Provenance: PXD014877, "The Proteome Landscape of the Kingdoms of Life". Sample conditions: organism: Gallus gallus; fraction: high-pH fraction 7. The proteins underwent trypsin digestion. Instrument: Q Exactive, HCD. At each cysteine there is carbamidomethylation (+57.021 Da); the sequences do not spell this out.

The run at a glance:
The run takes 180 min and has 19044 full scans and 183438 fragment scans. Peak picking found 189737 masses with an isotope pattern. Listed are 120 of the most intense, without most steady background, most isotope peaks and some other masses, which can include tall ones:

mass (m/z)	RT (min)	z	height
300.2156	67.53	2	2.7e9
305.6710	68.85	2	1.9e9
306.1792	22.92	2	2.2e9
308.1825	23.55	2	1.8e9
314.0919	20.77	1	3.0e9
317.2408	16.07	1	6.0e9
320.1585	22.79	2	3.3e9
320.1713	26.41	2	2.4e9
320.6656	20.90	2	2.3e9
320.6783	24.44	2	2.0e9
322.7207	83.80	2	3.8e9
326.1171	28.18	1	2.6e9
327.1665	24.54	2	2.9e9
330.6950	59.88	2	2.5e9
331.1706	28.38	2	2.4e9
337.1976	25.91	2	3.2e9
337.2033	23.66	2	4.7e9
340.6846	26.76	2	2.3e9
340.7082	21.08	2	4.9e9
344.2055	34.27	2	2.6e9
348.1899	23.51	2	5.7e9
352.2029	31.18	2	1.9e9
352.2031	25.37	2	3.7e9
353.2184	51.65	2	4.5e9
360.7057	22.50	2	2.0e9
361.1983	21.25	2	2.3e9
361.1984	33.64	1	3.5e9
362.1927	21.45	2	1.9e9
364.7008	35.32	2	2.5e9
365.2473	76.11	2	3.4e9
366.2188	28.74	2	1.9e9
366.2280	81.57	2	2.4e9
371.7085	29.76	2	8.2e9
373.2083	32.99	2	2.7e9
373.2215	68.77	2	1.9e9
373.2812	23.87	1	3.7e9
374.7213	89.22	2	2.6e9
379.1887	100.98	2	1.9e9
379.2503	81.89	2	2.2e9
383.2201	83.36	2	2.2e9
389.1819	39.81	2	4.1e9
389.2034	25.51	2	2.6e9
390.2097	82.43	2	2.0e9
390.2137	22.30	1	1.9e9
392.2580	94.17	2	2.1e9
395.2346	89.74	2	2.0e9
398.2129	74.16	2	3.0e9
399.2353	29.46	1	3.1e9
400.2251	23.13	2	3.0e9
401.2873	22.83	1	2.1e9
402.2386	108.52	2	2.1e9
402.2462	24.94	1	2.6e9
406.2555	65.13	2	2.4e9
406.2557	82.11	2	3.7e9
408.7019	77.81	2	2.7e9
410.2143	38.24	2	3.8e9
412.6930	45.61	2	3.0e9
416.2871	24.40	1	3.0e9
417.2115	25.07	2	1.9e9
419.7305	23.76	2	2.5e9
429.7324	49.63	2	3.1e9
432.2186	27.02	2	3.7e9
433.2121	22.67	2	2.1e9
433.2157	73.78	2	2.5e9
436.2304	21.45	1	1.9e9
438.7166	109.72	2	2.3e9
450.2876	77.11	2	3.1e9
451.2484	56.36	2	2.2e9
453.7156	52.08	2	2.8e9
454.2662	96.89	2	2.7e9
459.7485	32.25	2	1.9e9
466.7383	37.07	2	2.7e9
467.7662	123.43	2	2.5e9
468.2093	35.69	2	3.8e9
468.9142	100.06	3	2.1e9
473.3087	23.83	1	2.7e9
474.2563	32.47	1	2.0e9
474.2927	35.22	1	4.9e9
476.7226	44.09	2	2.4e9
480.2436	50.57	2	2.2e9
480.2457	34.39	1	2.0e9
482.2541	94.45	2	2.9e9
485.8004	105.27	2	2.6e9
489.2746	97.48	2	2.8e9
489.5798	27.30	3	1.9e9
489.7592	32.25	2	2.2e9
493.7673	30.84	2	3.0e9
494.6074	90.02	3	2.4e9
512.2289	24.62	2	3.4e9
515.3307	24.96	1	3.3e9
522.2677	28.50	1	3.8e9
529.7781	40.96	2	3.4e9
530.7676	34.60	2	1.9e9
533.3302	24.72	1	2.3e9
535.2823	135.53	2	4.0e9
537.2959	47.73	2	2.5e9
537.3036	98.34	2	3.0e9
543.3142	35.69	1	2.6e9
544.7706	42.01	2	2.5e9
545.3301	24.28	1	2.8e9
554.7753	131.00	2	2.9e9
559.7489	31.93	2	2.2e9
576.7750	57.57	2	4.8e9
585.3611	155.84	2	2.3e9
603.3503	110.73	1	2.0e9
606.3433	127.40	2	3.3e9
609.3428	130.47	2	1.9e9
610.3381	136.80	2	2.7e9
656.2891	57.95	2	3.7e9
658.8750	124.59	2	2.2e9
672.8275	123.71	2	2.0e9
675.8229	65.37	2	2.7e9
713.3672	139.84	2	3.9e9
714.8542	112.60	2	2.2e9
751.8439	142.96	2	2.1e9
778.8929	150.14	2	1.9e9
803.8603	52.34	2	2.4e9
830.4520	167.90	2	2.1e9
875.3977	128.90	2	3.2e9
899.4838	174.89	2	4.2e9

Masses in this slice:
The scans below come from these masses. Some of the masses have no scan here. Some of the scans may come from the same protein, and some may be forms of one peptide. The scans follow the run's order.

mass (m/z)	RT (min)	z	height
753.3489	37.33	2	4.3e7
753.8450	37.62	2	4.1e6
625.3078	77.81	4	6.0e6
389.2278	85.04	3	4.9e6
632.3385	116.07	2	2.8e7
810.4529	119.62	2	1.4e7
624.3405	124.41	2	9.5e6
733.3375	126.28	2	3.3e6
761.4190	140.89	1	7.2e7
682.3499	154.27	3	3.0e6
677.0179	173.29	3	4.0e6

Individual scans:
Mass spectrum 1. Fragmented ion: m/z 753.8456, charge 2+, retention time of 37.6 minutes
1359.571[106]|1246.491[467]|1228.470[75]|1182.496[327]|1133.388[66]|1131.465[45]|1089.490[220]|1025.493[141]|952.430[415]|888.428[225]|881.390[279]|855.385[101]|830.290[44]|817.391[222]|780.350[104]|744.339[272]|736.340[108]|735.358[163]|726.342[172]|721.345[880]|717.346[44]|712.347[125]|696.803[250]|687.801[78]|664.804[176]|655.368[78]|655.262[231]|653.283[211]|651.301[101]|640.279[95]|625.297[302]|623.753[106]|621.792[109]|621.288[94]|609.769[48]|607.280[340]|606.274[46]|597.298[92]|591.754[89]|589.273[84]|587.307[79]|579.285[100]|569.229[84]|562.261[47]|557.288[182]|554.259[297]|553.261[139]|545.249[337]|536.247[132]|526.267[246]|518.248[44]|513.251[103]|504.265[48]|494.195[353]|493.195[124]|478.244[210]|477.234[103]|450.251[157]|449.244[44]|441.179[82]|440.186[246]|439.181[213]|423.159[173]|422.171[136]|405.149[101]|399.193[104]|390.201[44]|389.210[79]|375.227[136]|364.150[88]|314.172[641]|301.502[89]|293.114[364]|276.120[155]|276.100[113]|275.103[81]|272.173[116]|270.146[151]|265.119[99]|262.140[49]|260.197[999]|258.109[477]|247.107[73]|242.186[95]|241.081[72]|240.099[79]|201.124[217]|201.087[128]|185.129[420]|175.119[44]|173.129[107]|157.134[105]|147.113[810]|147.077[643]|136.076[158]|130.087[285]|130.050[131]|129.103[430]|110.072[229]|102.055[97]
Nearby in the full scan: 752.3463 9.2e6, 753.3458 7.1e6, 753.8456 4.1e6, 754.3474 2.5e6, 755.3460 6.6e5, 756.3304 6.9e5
Possible identities:
- LSSEHATEM[Oxidation]EDIK at M+1 (confident, 99%)
Identified fragments:
y2	260.197
precursor-CH4SO²⁺	721.345
y1	147.113
b11	1246.491
y1-H2O	129.103
y8	952.430
b6-H2O	607.280
y9²⁺	545.249
b11-CH4SO	1182.496
b6	625.297
b5	554.259
y1-NH3	130.087
y7	881.390
precursor-H2O²⁺	744.339
y12²⁺	696.803
a5	526.267
immonium H	110.072
y8-CH4SO	888.428
y7-CH4SO	817.391
y9	1089.490
b2	201.124
y11²⁺	653.283
y12-CH4SO²⁺	664.804
b7	726.342
b3-H2O	270.146
y9-CH4SO	1025.493
y3	375.227
b5-H2O	536.247
y11-CH4SO²⁺ iso1	621.792
a2	173.129
b12	1359.571
b11²⁺	623.753
y6	780.350
b4-H2O	399.193
y9-CH4SO²⁺	513.251
b8	855.385
y5	651.301
immonium E	102.055
y2-H2O	242.186
y11-CH4SO²⁺	621.288
a6	597.298
y5-CH4SO	587.307
y12-H2O²⁺	687.801
b11-H2O	1228.470
y10²⁺	609.769
y4	504.265
b10	1131.465

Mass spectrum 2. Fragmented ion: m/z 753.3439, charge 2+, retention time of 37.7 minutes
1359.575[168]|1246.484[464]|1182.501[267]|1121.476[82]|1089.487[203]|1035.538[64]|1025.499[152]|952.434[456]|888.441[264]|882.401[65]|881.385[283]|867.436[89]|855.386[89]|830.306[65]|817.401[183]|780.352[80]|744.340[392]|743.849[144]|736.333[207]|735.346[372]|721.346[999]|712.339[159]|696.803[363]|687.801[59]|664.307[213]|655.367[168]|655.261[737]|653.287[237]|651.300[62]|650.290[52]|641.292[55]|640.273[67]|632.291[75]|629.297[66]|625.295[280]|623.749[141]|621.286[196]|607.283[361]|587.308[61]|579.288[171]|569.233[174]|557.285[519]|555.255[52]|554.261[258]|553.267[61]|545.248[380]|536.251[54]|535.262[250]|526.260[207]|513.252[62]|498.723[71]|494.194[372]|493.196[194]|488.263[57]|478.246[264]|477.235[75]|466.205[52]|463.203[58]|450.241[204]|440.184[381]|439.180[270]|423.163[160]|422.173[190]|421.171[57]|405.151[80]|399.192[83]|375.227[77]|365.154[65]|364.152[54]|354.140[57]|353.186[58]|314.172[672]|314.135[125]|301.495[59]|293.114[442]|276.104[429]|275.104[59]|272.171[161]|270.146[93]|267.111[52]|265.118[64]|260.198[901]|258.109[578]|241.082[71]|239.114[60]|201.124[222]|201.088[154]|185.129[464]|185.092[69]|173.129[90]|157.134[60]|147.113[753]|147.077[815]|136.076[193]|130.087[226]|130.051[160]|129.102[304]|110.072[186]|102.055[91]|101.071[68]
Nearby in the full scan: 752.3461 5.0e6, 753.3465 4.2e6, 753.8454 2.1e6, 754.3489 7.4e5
Possible identities:
- LSSEHATEM[Oxidation]EDIK (confident, 99%)
Identified fragments:
precursor-CH4SO²⁺	721.346
y2	260.198
y1	147.113
b11	1246.484
y8	952.434
precursor-H2O²⁺	744.340
y9²⁺	545.248
y12²⁺	696.803
b6-H2O	607.283
y1-H2O	129.102
y7	881.385
b6	625.295
b5	554.261
y11²⁺	653.287
y1-NH3	130.087
b2	201.124
a5	526.260
y9	1089.487
y11-CH4SO²⁺	621.286
immonium H	110.072
y7-CH4SO	817.401
b12	1359.575
b11²⁺	623.749
b3-H2O	270.146
immonium E	102.055
a2	173.129
b8	855.386
b4-H2O	399.192
y6	780.352
y3	375.227
y5	651.300
y9-CH4SO²⁺	513.252
y5-CH4SO	587.308
y12-H2O²⁺	687.801
internal SEH	354.140
b5-H2O	536.251

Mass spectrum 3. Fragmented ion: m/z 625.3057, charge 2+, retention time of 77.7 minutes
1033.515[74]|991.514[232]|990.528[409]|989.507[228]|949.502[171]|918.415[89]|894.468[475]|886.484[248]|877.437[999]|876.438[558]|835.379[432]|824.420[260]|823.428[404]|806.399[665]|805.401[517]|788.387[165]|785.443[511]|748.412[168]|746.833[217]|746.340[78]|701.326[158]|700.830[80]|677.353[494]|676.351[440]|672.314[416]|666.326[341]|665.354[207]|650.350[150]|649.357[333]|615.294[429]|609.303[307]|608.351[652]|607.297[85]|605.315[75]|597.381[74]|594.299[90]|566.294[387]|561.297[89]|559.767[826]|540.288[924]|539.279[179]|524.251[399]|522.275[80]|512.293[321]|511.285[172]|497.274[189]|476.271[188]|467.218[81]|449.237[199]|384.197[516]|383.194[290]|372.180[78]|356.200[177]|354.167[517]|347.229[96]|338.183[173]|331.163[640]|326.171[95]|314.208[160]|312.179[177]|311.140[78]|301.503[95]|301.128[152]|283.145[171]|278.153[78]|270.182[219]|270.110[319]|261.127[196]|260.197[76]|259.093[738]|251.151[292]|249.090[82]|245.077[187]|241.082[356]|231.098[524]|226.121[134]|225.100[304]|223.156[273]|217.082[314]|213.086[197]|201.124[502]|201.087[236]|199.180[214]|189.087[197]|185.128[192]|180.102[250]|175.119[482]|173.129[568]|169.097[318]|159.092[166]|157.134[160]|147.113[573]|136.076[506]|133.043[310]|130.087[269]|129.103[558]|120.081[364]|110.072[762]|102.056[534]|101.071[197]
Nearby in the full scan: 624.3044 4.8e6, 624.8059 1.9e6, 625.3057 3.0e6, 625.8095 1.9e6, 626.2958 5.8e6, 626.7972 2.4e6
Possible identities:
- EELAEAEESLK at M+2 (confident, 99%)
Identified fragments:
y8 iso1	877.437
b2	259.093
y7 iso1	806.399
y1	147.113
y1-H2O	129.103
y8	876.438
a1	102.056
a2	231.098
b3-H2O	354.167
y7	805.401
y6 iso1	677.353
y6	676.351
precursor-H2O²⁺	615.294
b2-H2O	241.082
y1-NH3	130.087
y9	989.507
y4	476.271
y3	347.229
b3	372.180
y2	260.197
y5	605.315

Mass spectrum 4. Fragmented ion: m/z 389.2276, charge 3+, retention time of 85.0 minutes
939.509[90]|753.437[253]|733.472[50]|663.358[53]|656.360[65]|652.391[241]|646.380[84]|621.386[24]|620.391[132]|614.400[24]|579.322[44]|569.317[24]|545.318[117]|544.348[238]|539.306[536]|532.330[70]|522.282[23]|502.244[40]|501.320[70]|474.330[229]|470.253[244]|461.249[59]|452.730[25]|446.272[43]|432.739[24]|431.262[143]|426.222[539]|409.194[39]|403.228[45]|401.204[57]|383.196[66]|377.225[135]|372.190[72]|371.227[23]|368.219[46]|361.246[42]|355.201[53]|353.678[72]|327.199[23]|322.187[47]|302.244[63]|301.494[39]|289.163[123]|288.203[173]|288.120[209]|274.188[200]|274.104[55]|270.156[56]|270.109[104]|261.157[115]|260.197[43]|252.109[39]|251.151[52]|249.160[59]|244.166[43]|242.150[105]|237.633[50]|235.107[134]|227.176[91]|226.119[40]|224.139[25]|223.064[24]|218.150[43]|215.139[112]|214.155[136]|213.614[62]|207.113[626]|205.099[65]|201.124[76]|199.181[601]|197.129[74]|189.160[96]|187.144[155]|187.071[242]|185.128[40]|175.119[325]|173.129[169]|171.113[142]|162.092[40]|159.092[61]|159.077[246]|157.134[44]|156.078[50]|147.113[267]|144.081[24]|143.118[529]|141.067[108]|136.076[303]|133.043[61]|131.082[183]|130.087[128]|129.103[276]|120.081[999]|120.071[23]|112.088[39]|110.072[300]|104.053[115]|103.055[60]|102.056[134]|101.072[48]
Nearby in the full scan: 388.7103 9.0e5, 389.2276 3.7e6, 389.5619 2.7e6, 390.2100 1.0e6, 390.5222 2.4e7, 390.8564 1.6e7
Possible identities:
- LIGETLIHNR (confident, 99%)
Identified fragments:
a2	199.181
y3	426.222
y4	539.306
y1	175.119
immonium H	110.072
y6	753.437
y8²⁺	470.253
y5	652.391
internal GET	288.120
y6²⁺	377.225
immonium E	102.056
y2	289.163
internal GET-H2O	270.109
b2	227.176
y8	939.509
y3-NH3²⁺	205.099
y3²⁺	213.614
y8-H2O²⁺	461.249
internal IGET	401.204
y4²⁺	270.156
y6-H2O²⁺	368.219
immonium R-NH3	112.088
y3-NH3	409.194
y7-H2O²⁺	432.739
y4-NH3	522.282

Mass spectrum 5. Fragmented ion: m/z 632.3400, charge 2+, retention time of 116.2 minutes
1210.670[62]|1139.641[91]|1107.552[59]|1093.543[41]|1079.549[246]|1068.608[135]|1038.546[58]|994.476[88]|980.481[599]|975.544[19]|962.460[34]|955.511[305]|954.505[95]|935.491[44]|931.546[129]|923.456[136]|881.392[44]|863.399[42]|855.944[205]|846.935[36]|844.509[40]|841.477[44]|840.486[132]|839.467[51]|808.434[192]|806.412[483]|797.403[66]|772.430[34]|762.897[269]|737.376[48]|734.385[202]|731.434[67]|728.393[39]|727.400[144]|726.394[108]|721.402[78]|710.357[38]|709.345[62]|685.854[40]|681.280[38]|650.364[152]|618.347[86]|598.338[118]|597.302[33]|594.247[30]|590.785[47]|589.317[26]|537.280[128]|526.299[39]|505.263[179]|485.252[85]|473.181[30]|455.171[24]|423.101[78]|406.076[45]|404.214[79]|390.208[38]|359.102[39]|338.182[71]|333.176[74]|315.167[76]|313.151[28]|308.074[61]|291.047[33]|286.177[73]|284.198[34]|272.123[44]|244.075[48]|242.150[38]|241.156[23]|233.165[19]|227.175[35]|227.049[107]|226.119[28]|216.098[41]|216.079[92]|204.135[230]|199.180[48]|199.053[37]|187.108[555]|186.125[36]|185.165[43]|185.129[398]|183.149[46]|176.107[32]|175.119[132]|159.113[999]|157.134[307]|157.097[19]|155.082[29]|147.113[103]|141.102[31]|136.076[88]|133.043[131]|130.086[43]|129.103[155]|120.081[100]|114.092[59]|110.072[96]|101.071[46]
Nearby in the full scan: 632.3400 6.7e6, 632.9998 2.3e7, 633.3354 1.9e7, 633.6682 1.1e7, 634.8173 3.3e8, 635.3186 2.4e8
Possible identities:
- ALVGDSALFNTR (confident, 99%)
Identified fragments:
y9	980.481
b2	185.129
a2	157.134
y10	1079.549
y7	808.434
y5	650.364
b8	727.400
y8	923.456
y1	175.119
y4	537.280
immonium F	120.081
y6	721.402
internal VGD	272.123
y3	390.208
b3	284.198

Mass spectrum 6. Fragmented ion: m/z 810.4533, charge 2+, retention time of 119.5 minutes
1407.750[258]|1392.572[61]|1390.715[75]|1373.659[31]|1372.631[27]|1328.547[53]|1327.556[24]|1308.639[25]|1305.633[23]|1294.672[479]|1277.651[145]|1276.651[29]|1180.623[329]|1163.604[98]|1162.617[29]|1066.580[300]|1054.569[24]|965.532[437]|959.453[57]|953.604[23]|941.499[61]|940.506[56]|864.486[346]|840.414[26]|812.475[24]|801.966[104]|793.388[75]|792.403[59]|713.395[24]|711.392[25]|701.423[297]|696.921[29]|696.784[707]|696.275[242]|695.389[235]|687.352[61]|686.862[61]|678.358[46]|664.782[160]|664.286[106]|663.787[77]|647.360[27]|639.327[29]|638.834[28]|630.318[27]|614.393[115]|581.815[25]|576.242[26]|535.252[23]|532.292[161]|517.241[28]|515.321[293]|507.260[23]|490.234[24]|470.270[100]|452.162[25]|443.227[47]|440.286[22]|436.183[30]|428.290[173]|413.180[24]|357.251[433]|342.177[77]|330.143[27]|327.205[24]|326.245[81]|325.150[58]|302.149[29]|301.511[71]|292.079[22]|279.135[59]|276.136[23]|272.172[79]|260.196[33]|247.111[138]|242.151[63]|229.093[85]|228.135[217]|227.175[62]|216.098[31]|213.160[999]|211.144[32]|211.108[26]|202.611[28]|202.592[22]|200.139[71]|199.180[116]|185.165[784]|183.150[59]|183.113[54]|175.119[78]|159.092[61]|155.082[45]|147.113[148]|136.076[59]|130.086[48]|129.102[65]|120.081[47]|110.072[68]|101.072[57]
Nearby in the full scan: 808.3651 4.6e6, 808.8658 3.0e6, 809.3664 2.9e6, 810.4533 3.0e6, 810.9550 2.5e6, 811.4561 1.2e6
Possible identities:
- LVINNTTYSVSAPIK (confident, 99%)
Identified fragments:
b2	213.160
a2	185.165
y12	1294.672
y9	965.532
y3	357.251
y8	864.486
y11	1180.623
y10	1066.580
y7	701.423
y5	515.321
y13	1407.750
internal IN	228.135
y4	428.290
y1	147.113
y12-NH3	1277.651
y6	614.393
y11-NH3	1163.604
internal NN	229.093
b3	326.245
internal INN	342.177
y13-NH3	1390.715
internal IN-CO	200.139
y1-H2O	129.102
internal PI-CO	183.150
immonium Y	136.076
y1-NH3	130.086
internal INNT	443.227
y2	260.196
internal PI	211.144
internal NT	216.098
y12-H2O	1276.651
y12-NH3²⁺	639.327
y11-H2O	1162.617
y12-H2O²⁺	638.834
internal NNT	330.143
y11-H2O²⁺	581.815
internal VIN	327.205
b4	440.286

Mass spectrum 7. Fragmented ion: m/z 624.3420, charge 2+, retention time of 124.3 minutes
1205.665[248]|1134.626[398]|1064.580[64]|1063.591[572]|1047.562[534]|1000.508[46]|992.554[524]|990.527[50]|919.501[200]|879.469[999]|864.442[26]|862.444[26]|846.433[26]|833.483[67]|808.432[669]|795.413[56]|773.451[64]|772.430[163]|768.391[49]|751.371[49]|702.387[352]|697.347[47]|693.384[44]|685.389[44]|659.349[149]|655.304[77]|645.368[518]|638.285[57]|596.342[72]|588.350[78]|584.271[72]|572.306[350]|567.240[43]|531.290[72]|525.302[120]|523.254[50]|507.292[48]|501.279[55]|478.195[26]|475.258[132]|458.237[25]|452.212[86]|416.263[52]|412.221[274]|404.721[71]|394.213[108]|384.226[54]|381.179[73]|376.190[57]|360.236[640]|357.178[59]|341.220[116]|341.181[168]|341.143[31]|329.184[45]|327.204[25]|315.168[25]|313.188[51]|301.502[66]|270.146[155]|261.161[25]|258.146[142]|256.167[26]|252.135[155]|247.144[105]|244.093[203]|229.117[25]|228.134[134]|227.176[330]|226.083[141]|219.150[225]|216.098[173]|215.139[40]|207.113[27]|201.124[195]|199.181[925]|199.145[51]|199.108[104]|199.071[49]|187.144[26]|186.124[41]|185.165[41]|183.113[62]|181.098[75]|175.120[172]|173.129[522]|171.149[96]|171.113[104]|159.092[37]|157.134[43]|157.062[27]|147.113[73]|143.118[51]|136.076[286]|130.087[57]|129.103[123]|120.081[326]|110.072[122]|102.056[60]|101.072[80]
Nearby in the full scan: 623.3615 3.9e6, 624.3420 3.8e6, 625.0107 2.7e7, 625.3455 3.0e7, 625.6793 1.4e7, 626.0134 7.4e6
Possible identities:
- TVGAFLQDIQR (confident, 99%)
Identified fragments:
y9	1047.562
a2	173.129
immonium F	120.081
y7	919.501
b2	201.124
y1	175.120
y6	772.430
y5	659.349
b3	258.146
immonium Q	101.072
y4	531.290
b2-H2O	183.113
y3	416.263
b4	329.184
b5-H2O	458.237

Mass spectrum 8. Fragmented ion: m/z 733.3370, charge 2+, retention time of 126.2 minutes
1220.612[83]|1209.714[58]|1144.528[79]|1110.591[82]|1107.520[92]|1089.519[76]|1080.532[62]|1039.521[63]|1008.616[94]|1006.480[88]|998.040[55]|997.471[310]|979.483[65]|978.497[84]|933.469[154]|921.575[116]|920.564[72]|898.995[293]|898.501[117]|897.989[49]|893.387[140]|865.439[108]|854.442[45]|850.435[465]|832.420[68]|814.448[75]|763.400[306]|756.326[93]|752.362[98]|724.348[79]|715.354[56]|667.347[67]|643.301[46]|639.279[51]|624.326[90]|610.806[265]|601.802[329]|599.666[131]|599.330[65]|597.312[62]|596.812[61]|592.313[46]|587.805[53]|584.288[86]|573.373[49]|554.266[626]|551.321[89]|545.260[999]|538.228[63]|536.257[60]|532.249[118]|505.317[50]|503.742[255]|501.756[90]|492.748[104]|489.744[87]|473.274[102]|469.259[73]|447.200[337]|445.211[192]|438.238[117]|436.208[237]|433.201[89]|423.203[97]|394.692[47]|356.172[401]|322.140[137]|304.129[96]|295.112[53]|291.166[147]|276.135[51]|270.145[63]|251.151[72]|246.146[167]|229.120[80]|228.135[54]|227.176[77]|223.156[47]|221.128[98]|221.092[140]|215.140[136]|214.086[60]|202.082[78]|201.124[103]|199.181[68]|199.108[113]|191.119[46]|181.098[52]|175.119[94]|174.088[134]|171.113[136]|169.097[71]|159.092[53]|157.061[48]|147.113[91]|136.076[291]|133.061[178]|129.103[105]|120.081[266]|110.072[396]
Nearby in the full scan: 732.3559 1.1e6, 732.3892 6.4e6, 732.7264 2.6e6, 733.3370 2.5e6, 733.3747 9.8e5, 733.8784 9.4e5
Possible identities:
- YGTFM[Oxidation]SPDLFGSK (confident, 99%)
Identified fragments:
y8	850.435
y9	997.471
y7	763.400
immonium Y	136.076
immonium F	120.081
y9-CH4SO	933.469
y3	291.166
b2	221.092
b3	322.140
y4	438.238
y1-H2O	129.103
b3-H2O	304.129
y1	147.113
y5	551.321
y10	1144.528
y8-H2O	832.420
y10-CH4SO	1080.532
b6-CH4SO	639.279
y12-NH3²⁺	643.301

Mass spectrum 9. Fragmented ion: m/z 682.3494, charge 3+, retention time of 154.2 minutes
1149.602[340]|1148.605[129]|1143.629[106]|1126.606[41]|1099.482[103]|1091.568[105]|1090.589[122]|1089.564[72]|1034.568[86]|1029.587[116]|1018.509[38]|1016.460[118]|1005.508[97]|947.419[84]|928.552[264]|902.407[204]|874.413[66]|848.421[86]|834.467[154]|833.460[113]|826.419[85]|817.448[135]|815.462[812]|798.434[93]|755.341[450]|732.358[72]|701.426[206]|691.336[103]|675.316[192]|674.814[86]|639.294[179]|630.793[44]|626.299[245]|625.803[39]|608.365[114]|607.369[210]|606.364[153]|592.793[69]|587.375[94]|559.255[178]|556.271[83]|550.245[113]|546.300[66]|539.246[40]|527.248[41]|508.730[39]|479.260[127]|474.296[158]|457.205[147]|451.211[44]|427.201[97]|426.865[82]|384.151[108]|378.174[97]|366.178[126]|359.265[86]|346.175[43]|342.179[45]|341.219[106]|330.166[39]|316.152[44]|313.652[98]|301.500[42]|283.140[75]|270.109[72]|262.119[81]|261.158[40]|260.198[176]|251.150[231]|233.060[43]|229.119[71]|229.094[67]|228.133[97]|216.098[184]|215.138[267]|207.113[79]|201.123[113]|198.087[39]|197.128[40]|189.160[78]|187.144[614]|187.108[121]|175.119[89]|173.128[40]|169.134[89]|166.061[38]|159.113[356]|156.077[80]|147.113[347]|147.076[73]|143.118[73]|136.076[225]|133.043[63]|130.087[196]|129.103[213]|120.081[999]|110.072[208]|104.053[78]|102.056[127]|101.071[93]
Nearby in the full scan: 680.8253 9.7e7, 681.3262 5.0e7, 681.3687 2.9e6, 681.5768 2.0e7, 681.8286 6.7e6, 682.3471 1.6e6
Possible identities:
- LHDLM[Oxidation]EFNTLNNLDVIK (confident, 99%)
Identified fragments:
immonium F	120.081
y7	815.462
internal TL-CO	187.144
b6	755.341
y1	147.113
internal TL	215.138
y8	928.552
b5	626.299
b2	251.150
y1-H2O	129.103
immonium H	110.072
y6	701.426
b7	902.407
y1-NH3	130.087
internal NT	216.098
b9²⁺	559.255
y2	260.198
y4	474.296
internal NNLD	457.205
immonium E	102.056
b4	479.260
b3	366.178
b8	1016.460
y9	1029.587
b9-H2O²⁺	550.245
internal DL-CO	201.123
y10	1143.629
b9-H2O	1099.482
b5²⁺	313.652
internal LN	228.133
b6²⁺	378.174
y5	587.375
y7-NH3	798.434
y3	359.265
internal FN	262.119
immonium M	104.053
internal DL	229.119
internal NN	229.094
a7	874.413
internal LNN	342.179
y10-NH3	1126.606
internal TL-H2O	197.128
b8²⁺	508.730
internal NT-H2O	198.087

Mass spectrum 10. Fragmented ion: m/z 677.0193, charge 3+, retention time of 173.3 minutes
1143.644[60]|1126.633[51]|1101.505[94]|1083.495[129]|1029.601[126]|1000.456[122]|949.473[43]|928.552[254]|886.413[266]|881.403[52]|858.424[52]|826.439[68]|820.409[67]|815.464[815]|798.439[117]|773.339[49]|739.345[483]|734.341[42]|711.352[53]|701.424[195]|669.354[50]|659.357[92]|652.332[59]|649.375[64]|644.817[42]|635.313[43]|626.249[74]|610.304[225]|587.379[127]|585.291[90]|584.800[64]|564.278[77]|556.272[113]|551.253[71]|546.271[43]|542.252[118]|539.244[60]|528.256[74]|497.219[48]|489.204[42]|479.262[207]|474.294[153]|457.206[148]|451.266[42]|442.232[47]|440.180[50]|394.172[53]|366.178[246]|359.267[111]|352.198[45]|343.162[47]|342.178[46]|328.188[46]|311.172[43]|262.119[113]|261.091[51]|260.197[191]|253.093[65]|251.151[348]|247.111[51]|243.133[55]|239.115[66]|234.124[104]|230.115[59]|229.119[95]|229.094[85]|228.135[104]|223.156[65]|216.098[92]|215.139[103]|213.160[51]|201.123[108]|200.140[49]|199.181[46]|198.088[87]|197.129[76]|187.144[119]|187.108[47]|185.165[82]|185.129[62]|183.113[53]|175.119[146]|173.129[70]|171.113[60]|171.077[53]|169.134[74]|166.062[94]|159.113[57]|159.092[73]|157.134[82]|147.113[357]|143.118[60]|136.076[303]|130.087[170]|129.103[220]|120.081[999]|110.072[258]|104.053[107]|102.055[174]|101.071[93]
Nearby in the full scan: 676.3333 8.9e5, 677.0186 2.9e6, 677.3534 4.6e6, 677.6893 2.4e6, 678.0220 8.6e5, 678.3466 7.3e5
Compared with scan 9, this peptide measures about 15.99 Da lighter. Shared peaks include that scan's y3, y4, y5, y6, y7, y8, y9 and y10. Moved by the same mass, divided by the ion's charge: scan 9's b5 to 610.304, b6 to 739.345, b7 to 886.413, b8 to 1000.456, b9²⁺ to 551.253.
Possible identities:
- LHDLMEFNTLNNLDVIK (confident, 99%)
Identified fragments:
immonium F	120.081
y7	815.464
b6	739.345
y1	147.113
b2	251.151
b7	886.413
immonium H	110.072
y8	928.552
b3	366.178
b5	610.304
y1-H2O	129.103
b4	479.262
y6	701.424
y2	260.197
immonium E	102.055
y1-NH3	130.087
y4	474.294
internal NNLD	457.206
b9-H2O	1083.495
y5	587.379
y9	1029.601
b8	1000.456
internal TL-CO	187.144
b9-H2O²⁺	542.252
y7-NH3	798.439
internal FN	262.119
y3	359.267
internal DL-CO	201.123
immonium M	104.053
internal FN-CO	234.124
internal LN	228.135
internal TL	215.139
internal DL	229.119
b9	1101.505
internal NT	216.098
internal NT-H2O	198.088
internal NN	229.094
internal VI-CO	185.165
internal TL-H2O	197.129
b9²⁺	551.253
internal HD	253.093
a2	223.156
y10	1143.644
a6	711.352
a7	858.424
internal VI	213.160
internal ME	261.091
internal LN-CO	200.140
internal HDLM	497.219
internal NLDV	442.232
internal NLD	343.162
internal LNN	342.178
internal LDV	328.188
y16-H2O²⁺	949.473
internal DLME	489.204
a4	451.266

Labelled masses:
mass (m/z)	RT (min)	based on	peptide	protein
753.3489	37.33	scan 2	LSSEHATEM[Oxidation]EDIK	MCUB
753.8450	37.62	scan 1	LSSEHATEM[Oxidation]EDIK at M+1	MCUB
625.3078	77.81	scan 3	EELAEAEESLK at M+2	MCUB
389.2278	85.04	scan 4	LIGETLIHNR	PLA2G4A
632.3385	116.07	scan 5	ALVGDSALFNTR	PLA2G4A
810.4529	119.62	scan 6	LVINNTTYSVSAPIK	MCUB
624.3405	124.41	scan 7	TVGAFLQDIQR	MCUB
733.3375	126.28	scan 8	YGTFM[Oxidation]SPDLFGSK	PLA2G4A
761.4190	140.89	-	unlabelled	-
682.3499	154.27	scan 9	LHDLM[Oxidation]EFNTLNNLDVIK	PLA2G4A
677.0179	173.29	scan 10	LHDLMEFNTLNNLDVIK	PLA2G4A

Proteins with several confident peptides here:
- Scans 1, 2, 3, 6 and 7: 4 peptides of Calcium uniporter regulatory subunit MCUb (MCUB, A0A8V0XKM1). These scans cover residues 118-128, 162-176, 179-191 and 333-343 of its 362 residues.
- Scans 4, 5, 8, 9 and 10: 4 peptides of Cytosolic phospholipase A2 (PLA2G4A, P49147). These scans cover residues 298-307, 359-371, 471-482 and 693-709 of its 748 residues.